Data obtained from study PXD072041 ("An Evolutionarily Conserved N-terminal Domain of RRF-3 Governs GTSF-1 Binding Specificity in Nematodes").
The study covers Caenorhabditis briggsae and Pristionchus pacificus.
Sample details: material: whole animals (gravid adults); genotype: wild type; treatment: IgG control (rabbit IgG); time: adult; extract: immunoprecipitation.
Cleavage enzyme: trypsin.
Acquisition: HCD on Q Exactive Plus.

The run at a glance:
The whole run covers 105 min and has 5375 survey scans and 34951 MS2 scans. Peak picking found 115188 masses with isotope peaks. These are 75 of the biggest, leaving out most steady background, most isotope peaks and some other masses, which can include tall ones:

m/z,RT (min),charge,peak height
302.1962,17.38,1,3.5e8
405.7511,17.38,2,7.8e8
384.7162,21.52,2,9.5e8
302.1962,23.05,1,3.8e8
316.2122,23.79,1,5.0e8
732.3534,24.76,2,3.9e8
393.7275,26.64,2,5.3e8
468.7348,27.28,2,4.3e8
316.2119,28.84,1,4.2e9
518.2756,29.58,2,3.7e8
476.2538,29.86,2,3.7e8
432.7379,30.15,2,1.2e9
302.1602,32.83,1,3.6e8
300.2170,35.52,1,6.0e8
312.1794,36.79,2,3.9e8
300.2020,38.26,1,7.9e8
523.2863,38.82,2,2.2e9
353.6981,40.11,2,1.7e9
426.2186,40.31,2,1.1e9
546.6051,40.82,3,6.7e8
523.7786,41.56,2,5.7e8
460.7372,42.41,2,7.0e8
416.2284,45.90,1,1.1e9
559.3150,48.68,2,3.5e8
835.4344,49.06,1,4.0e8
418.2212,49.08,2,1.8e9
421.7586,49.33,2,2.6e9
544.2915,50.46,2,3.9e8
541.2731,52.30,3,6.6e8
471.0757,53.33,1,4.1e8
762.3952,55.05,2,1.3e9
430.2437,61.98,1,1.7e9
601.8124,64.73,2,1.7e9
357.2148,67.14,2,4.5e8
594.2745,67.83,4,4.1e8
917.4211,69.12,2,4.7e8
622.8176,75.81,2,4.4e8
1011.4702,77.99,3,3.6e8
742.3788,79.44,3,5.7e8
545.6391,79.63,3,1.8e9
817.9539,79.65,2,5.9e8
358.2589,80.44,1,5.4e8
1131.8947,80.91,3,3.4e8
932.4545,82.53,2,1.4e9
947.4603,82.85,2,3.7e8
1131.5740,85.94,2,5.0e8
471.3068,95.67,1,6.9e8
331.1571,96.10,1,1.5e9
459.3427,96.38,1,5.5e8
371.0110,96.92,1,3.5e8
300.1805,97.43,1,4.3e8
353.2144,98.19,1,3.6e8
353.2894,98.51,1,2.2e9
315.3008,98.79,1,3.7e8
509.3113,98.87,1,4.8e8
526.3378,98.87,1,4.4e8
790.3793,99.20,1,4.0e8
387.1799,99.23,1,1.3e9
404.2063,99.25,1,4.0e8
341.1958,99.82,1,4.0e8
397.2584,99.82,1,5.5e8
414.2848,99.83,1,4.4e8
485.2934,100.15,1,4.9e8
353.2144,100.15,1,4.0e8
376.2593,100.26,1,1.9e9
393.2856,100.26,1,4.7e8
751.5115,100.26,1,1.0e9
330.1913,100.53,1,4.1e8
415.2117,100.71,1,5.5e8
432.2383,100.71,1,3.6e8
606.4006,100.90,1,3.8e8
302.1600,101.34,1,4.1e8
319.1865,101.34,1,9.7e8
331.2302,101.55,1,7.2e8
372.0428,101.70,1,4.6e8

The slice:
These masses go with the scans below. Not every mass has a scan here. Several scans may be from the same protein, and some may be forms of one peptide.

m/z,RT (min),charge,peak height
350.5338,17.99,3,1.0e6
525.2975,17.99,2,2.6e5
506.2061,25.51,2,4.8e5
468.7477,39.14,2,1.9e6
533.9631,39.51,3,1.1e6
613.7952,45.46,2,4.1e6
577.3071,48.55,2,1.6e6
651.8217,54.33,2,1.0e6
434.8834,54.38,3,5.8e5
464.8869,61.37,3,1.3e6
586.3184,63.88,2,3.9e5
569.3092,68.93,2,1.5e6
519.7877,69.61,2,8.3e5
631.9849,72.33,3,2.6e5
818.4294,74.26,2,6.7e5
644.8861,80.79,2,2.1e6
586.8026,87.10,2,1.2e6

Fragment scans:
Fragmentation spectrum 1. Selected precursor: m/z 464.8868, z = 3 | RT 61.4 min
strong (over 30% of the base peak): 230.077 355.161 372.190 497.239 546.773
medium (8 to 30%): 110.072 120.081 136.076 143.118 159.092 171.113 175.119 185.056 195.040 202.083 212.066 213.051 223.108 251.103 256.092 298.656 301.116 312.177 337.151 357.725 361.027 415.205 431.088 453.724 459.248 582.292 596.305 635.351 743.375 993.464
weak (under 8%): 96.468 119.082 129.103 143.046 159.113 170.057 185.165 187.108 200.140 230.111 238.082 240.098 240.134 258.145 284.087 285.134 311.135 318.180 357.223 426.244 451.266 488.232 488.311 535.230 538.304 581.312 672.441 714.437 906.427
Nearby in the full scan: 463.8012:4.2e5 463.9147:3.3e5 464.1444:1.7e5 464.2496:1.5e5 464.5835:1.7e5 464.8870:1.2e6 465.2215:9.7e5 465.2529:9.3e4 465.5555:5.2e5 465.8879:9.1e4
Ions assigned: y1 at 175.119, y2 at 312.177, y3 at 459.248, y4 at 596.305, y4^2 at 298.656, y5 at 743.375, y5^2 at 372.190, y6^2 at 453.724, y7 at 993.464, y7^2 at 497.239, y8^2 at 546.773, y9^2 at 582.292, b2 at 230.077, b3 at 301.116, y7-H2O^2 at 488.232, b2-H2O at 212.066, b2-NH3 at 213.051, b3-NH3 at 284.087, a2 at 202.083, internal AV-CO at 143.118, internal VS-CO at 159.113, internal AV at 171.113, internal VS at 187.108, internal SY-CO at 223.108, internal AVS-H2O at 240.134, internal SY at 251.103, internal AVS at 258.145, internal FH at 285.134, internal SYFH at 535.230, Imm-H at 110.072, Imm-F at 120.081, Imm-Y at 136.076
Candidate: DNAVSYFHFHR
Confidence: very strong
Source protein: Sulfotransfer_1 domain-containing protein (WBGene00106092, A0A2A6CN11, Pristionchus pacificus)

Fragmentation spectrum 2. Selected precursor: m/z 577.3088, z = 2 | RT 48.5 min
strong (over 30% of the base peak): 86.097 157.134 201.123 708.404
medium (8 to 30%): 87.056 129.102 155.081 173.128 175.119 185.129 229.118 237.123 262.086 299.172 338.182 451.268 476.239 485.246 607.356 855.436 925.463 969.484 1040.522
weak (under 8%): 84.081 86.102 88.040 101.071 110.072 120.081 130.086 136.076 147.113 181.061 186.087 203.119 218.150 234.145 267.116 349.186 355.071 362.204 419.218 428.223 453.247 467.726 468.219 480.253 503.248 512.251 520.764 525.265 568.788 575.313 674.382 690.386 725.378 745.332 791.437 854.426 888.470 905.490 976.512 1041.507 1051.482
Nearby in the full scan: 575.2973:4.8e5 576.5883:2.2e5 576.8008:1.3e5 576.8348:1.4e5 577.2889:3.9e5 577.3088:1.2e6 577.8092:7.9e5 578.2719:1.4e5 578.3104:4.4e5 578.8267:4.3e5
Ions assigned: y1 at 175.119, y2 at 338.182, y3 at 451.268, y5 at 607.356, y6 at 708.404, y7 at 855.436, y7^2 at 428.223, y8 at 969.484, y8^2 at 485.246, y9 at 1040.522, y9^2 at 520.764, b2 at 185.129, b3 at 299.172, y7-CH4SO at 791.437, y7-H2O^2 at 419.218, y8-CH4SO at 905.490, y8-CH4SO^2 at 453.247, y8-H2O^2 at 476.239, y9-NH3^2 at 512.251, a2 at 157.134, precursor-NH3^2 at 568.788, internal AN at 186.087, internal NM[Oxidation] at 262.086, Imm-L/I at 86.097, Imm-N at 87.056, Imm-Y at 136.076
Candidate: IANM[Oxidation]TGVLYR
Confidence: very strong
Source protein: Asg-2 (WBGene00108326, A0A454XMT6, Pristionchus pacificus)

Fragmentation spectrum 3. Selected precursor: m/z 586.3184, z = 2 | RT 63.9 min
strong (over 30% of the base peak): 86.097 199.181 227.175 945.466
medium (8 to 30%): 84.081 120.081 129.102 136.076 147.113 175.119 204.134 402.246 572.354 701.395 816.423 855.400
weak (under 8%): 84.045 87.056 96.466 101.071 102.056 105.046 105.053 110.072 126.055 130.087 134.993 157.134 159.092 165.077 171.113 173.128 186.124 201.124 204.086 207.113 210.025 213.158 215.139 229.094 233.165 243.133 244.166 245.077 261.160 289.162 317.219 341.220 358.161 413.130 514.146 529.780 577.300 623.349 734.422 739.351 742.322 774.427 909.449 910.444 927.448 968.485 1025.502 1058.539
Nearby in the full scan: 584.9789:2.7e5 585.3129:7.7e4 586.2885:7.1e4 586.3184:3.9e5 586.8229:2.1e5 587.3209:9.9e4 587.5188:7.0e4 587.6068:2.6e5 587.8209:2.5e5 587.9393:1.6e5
Ions assigned: y1 at 175.119, y2 at 289.162, y3 at 402.246, y5 at 572.354, y6 at 701.395, y7 at 816.423, y8 at 945.466, y9^2 at 529.780, b2 at 227.175, y8-H2O at 927.448, a2 at 199.181, internal GI at 171.113, internal LE-CO at 215.139, internal LE at 243.133, internal ED at 245.077, internal IIN at 341.220, internal LED at 358.161, Imm-E-H2O at 84.045, Imm-L/I at 86.097, Imm-N at 87.056, Imm-E at 102.056
Candidate: LLEDEGIINR
Confidence: very strong
Source protein: Dihydroorotate dehydrogenase (quinone), mitochondrial (WBGene00098129, A0A2A6BMV1, Pristionchus pacificus)

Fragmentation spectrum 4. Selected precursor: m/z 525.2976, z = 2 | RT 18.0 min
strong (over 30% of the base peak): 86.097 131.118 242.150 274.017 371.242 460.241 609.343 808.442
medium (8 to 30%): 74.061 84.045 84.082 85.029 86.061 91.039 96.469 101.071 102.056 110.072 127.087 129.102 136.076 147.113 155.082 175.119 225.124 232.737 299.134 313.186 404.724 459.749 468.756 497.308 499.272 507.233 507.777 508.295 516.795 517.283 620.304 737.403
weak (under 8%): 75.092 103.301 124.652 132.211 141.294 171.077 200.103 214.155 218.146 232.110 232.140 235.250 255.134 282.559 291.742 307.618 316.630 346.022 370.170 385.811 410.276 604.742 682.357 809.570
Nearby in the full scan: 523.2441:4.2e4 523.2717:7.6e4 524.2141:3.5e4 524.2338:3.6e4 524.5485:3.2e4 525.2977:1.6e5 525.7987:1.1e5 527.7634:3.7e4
Ions assigned: y1 at 175.119, y3 at 371.242, y4 at 508.295, y5 at 609.343, y6 at 737.403, y7 at 808.442, y7^2 at 404.724, y8^2 at 468.756, b2 at 242.150, b3 at 313.186, y8-H2O^2 at 459.749, y8-NH3^2 at 460.241, b2-NH3 at 225.124, a2 at 214.155, internal QA at 200.103, Imm-T at 74.061, Imm-Q-NH3 at 84.045, Imm-L/I at 86.097, Imm-Q at 101.071, Imm-H at 110.072
Candidate: LQAQTHPVR
Confidence: very strong
Source protein: Dehydrogenase (WBGene00305137, A0A8R1V3D4, Pristionchus pacificus)

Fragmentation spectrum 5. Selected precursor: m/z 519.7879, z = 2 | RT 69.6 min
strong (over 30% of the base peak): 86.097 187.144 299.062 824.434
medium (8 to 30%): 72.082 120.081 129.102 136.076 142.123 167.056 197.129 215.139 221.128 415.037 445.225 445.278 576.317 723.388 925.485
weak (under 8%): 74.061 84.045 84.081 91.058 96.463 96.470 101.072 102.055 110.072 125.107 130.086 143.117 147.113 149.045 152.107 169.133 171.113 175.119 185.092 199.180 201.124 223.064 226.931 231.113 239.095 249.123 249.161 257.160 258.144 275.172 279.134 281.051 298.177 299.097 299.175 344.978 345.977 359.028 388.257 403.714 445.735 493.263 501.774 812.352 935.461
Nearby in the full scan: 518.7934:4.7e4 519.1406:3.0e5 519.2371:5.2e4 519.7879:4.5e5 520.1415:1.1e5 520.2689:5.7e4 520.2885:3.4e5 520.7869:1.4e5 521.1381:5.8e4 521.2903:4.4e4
Ions assigned: y1 at 147.113, y2 at 275.172, y3 at 388.257, y4 at 445.278, y5 at 576.317, y6 at 723.388, y7 at 824.434, y8 at 925.485, b2 at 215.139, y1-H2O at 129.102, y1-NH3 at 130.086, y2-H2O at 257.160, y2-NH3 at 258.144, y7-H2O^2 at 403.714, b2-H2O at 197.129, b3-H2O at 298.177, a2 at 187.144, internal GL-CO at 143.117, internal GL at 171.113, internal TF-CO at 221.128, internal TF-H2O at 231.113, internal TF at 249.123, Imm-T at 74.061, Imm-Q-NH3 at 84.045, Imm-K-NH3 at 84.081, Imm-L/I at 86.097, Imm-Q at 101.072, Imm-F at 120.081
Candidate: LTTFMGLQK
Confidence: very strong
Source protein: Sulfotransfer_1 domain-containing protein (WBGene00106092, A0A2A6CN11, Pristionchus pacificus)

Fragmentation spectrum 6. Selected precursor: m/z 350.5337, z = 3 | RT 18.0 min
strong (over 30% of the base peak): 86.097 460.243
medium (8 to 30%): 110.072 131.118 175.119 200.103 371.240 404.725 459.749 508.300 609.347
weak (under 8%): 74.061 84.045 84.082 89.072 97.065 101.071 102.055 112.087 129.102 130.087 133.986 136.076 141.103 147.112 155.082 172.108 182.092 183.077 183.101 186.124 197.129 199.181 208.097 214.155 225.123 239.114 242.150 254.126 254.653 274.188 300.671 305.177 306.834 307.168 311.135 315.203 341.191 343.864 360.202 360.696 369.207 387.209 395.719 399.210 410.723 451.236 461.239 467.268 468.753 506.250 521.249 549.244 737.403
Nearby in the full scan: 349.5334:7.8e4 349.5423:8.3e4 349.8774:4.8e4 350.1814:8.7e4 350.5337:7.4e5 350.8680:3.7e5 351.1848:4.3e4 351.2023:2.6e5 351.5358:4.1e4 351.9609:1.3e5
Same neutral mass as scan 4, at another charge and at about the same time. Shared peaks include scan 4's b2, y1, y3, y4, y5, y6, y7^2 and y8^2.
Ions assigned: y1 at 175.119, y2 at 274.188, y3 at 371.240, y3^2 at 186.124, y4 at 508.300, y4^2 at 254.653, y5 at 609.347, y5^2 at 305.177, y6 at 737.403, y6^2 at 369.207, y7^2 at 404.725, y8^2 at 468.753, b2 at 242.150, y6-H2O^2 at 360.202, y6-NH3^2 at 360.696, y7-H2O^2 at 395.719, y8-H2O^2 at 459.749, y8-NH3^2 at 460.243, b2-NH3 at 225.123, a2 at 214.155, internal QA-CO at 172.108, internal PV at 197.129, internal QA at 200.103, internal TH at 239.114, Imm-T at 74.061, Imm-Q-NH3 at 84.045, Imm-L/I at 86.097, Imm-Q at 101.071, Imm-H at 110.072, Imm-R-NH3 at 112.087
Candidate: LQAQTHPVR
Confidence: very strong
Source protein: Dehydrogenase (WBGene00305137, A0A8R1V3D4, Pristionchus pacificus)

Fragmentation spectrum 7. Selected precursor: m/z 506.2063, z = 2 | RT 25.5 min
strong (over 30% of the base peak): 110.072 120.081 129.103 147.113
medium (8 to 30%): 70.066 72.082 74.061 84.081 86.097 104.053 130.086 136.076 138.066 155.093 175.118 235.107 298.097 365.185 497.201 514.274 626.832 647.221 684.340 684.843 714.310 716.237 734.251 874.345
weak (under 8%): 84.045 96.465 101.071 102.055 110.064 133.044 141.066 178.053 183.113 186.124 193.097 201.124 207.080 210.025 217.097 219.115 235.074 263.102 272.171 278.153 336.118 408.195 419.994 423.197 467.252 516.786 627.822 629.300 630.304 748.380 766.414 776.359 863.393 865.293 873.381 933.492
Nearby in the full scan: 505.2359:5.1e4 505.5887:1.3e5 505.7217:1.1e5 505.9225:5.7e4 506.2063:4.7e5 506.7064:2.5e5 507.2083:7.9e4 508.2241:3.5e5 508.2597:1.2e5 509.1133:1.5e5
Ions assigned: y1 at 147.113, y2 at 278.153, y3 at 365.185, y6 at 714.310, y7 at 874.345, b2 at 298.097, b5 at 647.221, b6 at 734.251, b7 at 865.293, y1-H2O at 129.103, y1-NH3 at 130.086, b6-H2O at 716.237, precursor-H2O^2 at 497.201, internal SF-H2O at 217.097, internal SF at 235.107, internal FD at 263.102, Imm-K-NH3 at 84.081, Imm-M at 104.053, Imm-H at 110.072, Imm-F at 120.081, Imm-C(cam) at 133.044
Candidate: HC[Carbamidomethyl]SFDSMK
Confidence: very strong
Source protein: Sulfotransfer_1 domain-containing protein (WBGene00106092, A0A2A6CN11, Pristionchus pacificus)

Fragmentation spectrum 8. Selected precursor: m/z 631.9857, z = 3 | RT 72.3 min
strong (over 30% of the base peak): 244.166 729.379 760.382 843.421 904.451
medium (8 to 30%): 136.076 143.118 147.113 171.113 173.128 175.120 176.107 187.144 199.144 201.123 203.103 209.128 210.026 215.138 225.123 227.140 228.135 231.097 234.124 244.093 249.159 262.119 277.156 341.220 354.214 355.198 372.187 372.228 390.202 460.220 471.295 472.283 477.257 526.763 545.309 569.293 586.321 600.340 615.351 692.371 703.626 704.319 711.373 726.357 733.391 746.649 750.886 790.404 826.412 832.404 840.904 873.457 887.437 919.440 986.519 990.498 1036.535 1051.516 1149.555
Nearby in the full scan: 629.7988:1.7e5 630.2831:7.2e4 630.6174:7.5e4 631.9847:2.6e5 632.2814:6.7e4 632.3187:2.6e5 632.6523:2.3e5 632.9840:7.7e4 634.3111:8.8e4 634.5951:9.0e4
Ions assigned: y1 at 147.113, y2 at 244.166, y3 at 372.228, y4 at 471.295, y5 at 600.340, y6 at 729.379, y7 at 843.421, y8 at 990.498, b4 at 472.283, b5 at 586.321, b6 at 733.391, b7 at 790.404, b8 at 904.451, b9 at 1051.516, y2-NH3 at 227.140, y3-H2O at 354.214, y3-NH3 at 355.198, y6-H2O at 711.373, b5-NH3 at 569.293, b8-NH3 at 887.437, internal TE-CO at 203.103, internal LN at 228.135, internal TE at 231.097, internal NF-CO at 234.124, internal NE at 244.093, internal NF at 262.119
Candidate: KTELNFGNFNEEVQPK
Confidence: very strong
Source protein: Dehydrogenase (WBGene00305137, A0A8R1V3D4, Pristionchus pacificus)

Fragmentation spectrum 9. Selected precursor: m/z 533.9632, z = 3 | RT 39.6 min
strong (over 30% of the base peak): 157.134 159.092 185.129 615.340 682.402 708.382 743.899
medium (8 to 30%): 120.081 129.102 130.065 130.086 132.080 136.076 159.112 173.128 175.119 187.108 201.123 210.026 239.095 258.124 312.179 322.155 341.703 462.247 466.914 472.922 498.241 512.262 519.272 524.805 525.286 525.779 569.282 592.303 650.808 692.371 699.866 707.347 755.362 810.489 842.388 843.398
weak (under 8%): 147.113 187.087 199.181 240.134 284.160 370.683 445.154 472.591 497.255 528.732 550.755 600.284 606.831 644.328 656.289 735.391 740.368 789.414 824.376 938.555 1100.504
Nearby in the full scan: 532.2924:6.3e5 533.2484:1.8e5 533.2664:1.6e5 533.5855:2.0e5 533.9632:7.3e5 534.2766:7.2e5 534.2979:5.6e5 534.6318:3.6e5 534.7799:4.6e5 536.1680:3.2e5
Ions assigned: none
Candidate: unknown

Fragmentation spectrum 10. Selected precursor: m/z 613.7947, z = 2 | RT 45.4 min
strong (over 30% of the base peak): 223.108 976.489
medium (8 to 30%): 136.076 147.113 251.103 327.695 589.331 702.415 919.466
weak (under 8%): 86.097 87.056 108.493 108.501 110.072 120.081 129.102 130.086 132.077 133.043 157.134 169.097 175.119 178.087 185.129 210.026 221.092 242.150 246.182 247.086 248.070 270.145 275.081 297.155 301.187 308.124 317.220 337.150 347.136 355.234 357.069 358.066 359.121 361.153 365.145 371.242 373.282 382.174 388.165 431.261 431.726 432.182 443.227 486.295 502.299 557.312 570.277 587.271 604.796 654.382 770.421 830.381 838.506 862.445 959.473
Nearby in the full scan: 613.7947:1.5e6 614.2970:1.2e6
Ions assigned: y1 at 147.113, y2 at 246.182, y3 at 317.220, y4 at 431.261, y5 at 502.299, y6 at 589.331, y7 at 702.415, y8 at 862.445, y8^2 at 431.726, y9 at 919.466, y10 at 976.489, y11^2 at 570.277, b2 at 251.103, b3 at 308.124, b4 at 365.145, y1-H2O at 129.102, y1-NH3 at 130.086, b4-H2O at 347.136, a2 at 223.108, a4 at 337.150, precursor-H2O^2 at 604.796, internal YG at 221.092, internal GGC[Carbamidomethyl] at 275.081, internal C[Carbamidomethyl]LS at 361.153, internal GGC[Carbamidomethyl]L at 388.165, Imm-L/I at 86.097, Imm-N at 87.056, Imm-C(cam) at 133.043, Imm-Y at 136.076
Candidate: SYGGC[Carbamidomethyl]LSANAVK
Confidence: very strong
Source protein: Large ribosomal subunit protein eL34 (WBGene00106749, A0A454XMS1, Pristionchus pacificus)

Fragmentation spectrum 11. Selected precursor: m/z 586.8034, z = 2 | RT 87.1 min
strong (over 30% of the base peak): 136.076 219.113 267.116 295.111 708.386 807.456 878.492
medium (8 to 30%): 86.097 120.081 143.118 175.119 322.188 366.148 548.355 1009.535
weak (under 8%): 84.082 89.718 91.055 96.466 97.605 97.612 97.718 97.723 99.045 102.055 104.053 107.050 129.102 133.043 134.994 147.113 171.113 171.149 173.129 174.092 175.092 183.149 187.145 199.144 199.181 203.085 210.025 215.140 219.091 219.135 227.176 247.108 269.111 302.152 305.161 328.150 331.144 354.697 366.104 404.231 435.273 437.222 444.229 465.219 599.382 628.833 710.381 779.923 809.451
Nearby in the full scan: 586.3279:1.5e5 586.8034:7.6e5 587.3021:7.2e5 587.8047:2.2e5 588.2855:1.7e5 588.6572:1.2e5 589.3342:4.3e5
Ions assigned: y1 at 175.119, y2 at 322.188, y3 at 435.273, y4 at 548.355, y5 at 708.386, y5^2 at 354.697, y6 at 807.456, y6^2 at 404.231, y7 at 878.492, y8 at 1009.535, b2 at 295.111, b3 at 366.148, b4 at 465.219, y2-NH3 at 305.161, a2 at 267.116, a4 at 437.222, internal AV-CO at 143.118, internal AV at 171.113, internal MA-CO at 175.092, internal LL-CO at 199.181, internal MA at 203.085, internal LL at 227.176, internal MAV at 302.152, internal AVC[Carbamidomethyl] at 331.144, internal AVC[Carbamidomethyl]L at 444.229, Imm-L/I at 86.097, Imm-M at 104.053, Imm-F at 120.081, Imm-C(cam) at 133.043, Imm-Y at 136.076
Candidate: YMAVC[Carbamidomethyl]LLFR
Confidence: very strong
Source protein: Tubulin alpha chain (L3Y34_000475, A0AAE9D9N8, Caenorhabditis briggsae)

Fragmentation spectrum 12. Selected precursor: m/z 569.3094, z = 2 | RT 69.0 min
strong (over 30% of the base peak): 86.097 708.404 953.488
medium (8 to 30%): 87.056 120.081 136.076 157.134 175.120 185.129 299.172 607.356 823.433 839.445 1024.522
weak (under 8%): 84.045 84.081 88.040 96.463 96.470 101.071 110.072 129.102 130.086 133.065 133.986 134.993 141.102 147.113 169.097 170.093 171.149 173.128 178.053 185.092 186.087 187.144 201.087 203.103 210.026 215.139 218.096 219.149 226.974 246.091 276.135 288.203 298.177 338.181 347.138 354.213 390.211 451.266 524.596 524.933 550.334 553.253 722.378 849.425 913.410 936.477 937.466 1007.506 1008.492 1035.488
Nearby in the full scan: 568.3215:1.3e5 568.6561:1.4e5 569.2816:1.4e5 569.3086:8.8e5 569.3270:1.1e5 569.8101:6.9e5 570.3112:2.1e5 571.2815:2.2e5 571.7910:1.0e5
Relative to scan 2, this peptide measures about 16.00 Da lighter. Shared peaks include that scan's b2, b3, y1, y2, y3, y5 and y6. Shifted by that mass: that scan's y7 to 839.445, y8 to 953.488, y9 to 1024.522.
Ions assigned: y1 at 175.120, y2 at 338.181, y3 at 451.266, y4 at 550.334, y5 at 607.356, y6 at 708.404, y7 at 839.445, y8 at 953.488, y9 at 1024.522, b2 at 185.129, b3 at 299.172, y9-NH3 at 1007.506, a2 at 157.134, internal AN at 186.087, internal NM-CO at 218.096, internal NM at 246.091, internal NMT at 347.138, Imm-L/I at 86.097, Imm-N at 87.056, Imm-Y at 136.076
Candidate: IANMTGVLYR
Confidence: very strong
Source protein: Asg-2 (WBGene00108326, A0A454XMT6, Pristionchus pacificus)

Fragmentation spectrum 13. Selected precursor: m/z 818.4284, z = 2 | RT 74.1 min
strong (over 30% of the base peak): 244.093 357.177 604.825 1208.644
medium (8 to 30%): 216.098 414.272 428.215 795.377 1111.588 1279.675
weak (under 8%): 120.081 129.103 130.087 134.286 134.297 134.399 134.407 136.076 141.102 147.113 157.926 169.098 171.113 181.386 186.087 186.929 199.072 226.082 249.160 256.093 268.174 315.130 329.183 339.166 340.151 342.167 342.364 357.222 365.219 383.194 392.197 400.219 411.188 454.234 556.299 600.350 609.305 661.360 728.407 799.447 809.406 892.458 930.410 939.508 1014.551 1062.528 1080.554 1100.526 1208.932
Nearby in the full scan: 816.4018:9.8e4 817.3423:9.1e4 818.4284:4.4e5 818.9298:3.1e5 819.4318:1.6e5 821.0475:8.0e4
Ions assigned: y1 at 147.113, y4 at 414.272, y5 at 600.350, y6 at 728.407, y7 at 799.447, y10 at 1111.588, y10^2 at 556.299, y11 at 1208.644, y11^2 at 604.825, y12 at 1279.675, b2 at 244.093, b3 at 357.177, b4 at 428.215, y1-H2O at 129.103, y1-NH3 at 130.087, b2-H2O at 226.082, b3-H2O at 339.166, b3-NH3 at 340.151, b4-NH3 at 411.188, a2 at 216.098, a3 at 329.183, a4 at 400.219, internal AP-CO at 141.102, internal AP at 169.098, internal AV at 171.113
Candidate: NELAPPSQAQWPAVK
Confidence: very strong
Source protein: Asg-2 (WBGene00108326, A0A454XMT6, Pristionchus pacificus)

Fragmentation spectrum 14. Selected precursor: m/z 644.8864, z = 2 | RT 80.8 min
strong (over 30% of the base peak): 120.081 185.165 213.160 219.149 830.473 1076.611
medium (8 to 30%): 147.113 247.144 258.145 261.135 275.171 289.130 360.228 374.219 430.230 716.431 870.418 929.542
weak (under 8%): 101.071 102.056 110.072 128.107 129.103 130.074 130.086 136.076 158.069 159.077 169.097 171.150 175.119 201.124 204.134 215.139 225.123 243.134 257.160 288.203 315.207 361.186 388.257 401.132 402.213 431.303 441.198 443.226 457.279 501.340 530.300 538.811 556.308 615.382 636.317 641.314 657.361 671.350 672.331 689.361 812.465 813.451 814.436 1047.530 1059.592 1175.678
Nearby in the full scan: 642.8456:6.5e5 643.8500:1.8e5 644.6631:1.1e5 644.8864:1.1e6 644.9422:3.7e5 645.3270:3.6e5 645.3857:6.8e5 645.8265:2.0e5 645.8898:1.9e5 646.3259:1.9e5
Ions assigned: y1 at 147.113, y2 at 275.171, y3 at 388.257, y4 at 501.340, y5 at 615.382, y6 at 716.431, y7 at 830.473, y8 at 929.542, y9 at 1076.611, y9^2 at 538.811, y10 at 1175.678, b2 at 213.160, b3 at 360.228, y1-H2O at 129.103, y1-NH3 at 130.086, y2-H2O at 257.160, y2-NH3 at 258.145, y7-H2O at 812.465, y7-NH3 at 813.451, y9-NH3 at 1059.592, y9-NH3^2 at 530.300, b5-NH3 at 556.308, b6-NH3 at 657.361, a2 at 185.165, internal VF-CO at 219.149, internal VF at 247.144, internal FVN at 361.186, internal NTNL at 443.226, Imm-Q at 101.071, Imm-F at 120.081
Candidate: LVFVNTNLIQK
Confidence: very strong
Source protein: Dehydrogenase (WBGene00305137, A0A8R1V3D4, Pristionchus pacificus)

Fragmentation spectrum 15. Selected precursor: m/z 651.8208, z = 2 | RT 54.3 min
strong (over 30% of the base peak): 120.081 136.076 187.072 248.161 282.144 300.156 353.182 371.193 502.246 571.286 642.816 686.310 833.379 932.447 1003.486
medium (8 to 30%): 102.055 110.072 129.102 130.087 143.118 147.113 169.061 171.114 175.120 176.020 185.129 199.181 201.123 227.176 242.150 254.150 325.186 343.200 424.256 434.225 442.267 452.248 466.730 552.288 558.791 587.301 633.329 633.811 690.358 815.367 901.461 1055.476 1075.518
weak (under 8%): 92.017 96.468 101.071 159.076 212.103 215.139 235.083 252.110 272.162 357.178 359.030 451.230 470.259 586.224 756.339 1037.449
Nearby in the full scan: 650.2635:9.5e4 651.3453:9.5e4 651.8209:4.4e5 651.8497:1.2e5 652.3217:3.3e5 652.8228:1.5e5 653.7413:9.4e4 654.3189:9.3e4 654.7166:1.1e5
Ions assigned: y1 at 147.113, y2 at 248.161, y4 at 434.225, y5 at 571.286, y6 at 686.310, y7 at 833.379, y8 at 932.447, y8^2 at 466.730, y9 at 1003.486, y9^2 at 502.246, y10^2 at 558.791, y11^2 at 587.301, b2 at 187.072, b3 at 300.156, b4 at 371.193, b5 at 470.259, b10 at 1055.476, y1-H2O at 129.102, y1-NH3 at 130.087, y7-H2O at 815.367, b2-H2O at 169.061, b3-H2O at 282.144, b4-H2O at 353.182, b5-H2O at 452.248, a1 at 102.055, a2 at 159.076, a3 at 272.162, a4 at 343.200, a5 at 442.267, precursor-H2O^2 at 642.816, internal GL-CO at 143.118, internal GL at 171.114, internal LA at 185.129, internal GLA at 242.150, Imm-H at 110.072, Imm-F at 120.081
Candidate: EGLAVFDHGETK
Confidence: very strong
Source protein: Sulfotransfer_1 domain-containing protein (WBGene00106092, A0A2A6CN11, Pristionchus pacificus)

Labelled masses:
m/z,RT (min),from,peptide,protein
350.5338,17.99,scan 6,LQAQTHPVR,Dehydrogenase (A0A8R1V3D4)
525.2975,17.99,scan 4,LQAQTHPVR,Dehydrogenase (A0A8R1V3D4)
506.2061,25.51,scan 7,HC[Carbamidomethyl]SFDSMK,Sulfotransfer_1 domain-containing protein (A0A2A6CN11)
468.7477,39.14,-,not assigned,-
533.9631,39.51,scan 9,not assigned,-
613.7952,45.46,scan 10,SYGGC[Carbamidomethyl]LSANAVK,Large ribosomal subunit protein eL34 (A0A454XMS1)
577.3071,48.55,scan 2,IANM[Oxidation]TGVLYR,Asg-2 (A0A454XMT6)
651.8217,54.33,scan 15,EGLAVFDHGETK,Sulfotransfer_1 domain-containing protein (A0A2A6CN11)
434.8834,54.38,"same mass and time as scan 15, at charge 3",EGLAVFDHGETK,Sulfotransfer_1 domain-containing protein (A0A2A6CN11)
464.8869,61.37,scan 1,DNAVSYFHFHR,Sulfotransfer_1 domain-containing protein (A0A2A6CN11)
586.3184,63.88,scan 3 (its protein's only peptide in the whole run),LLEDEGIINR,"Dihydroorotate dehydrogenase (quinone), mitochondrial (A0A2A6BMV1) (rests on one peptide)"
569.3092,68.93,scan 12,IANMTGVLYR,Asg-2 (A0A454XMT6)
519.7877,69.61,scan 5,LTTFMGLQK,Sulfotransfer_1 domain-containing protein (A0A2A6CN11)
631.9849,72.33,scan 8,KTELNFGNFNEEVQPK,Dehydrogenase (A0A8R1V3D4)
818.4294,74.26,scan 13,NELAPPSQAQWPAVK,Asg-2 (A0A454XMT6)
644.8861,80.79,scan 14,LVFVNTNLIQK,Dehydrogenase (A0A8R1V3D4)
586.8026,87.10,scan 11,YMAVC[Carbamidomethyl]LLFR,Tubulin alpha chain (A0AAE9D9N8)

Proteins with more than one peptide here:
- Scans 1, 5, 7 and 15: 4 peptides of Sulfotransfer_1 domain-containing protein (WBGene00106092, A0A2A6CN11, Pristionchus pacificus). These scans cover residues 195-214, 290-297 and 305-316 of its 356 residues.
- Scans 2, 12 and 13: 2 peptides of Asg-2 (WBGene00108326, A0A454XMT6, Pristionchus pacificus). These scans cover residues 12-21 and 40-54 of its 131 residues.
- Scans 4, 6, 8 and 14: 3 peptides of Dehydrogenase (WBGene00305137, A0A8R1V3D4, Pristionchus pacificus). These scans cover residues 175-210 of its 412 residues.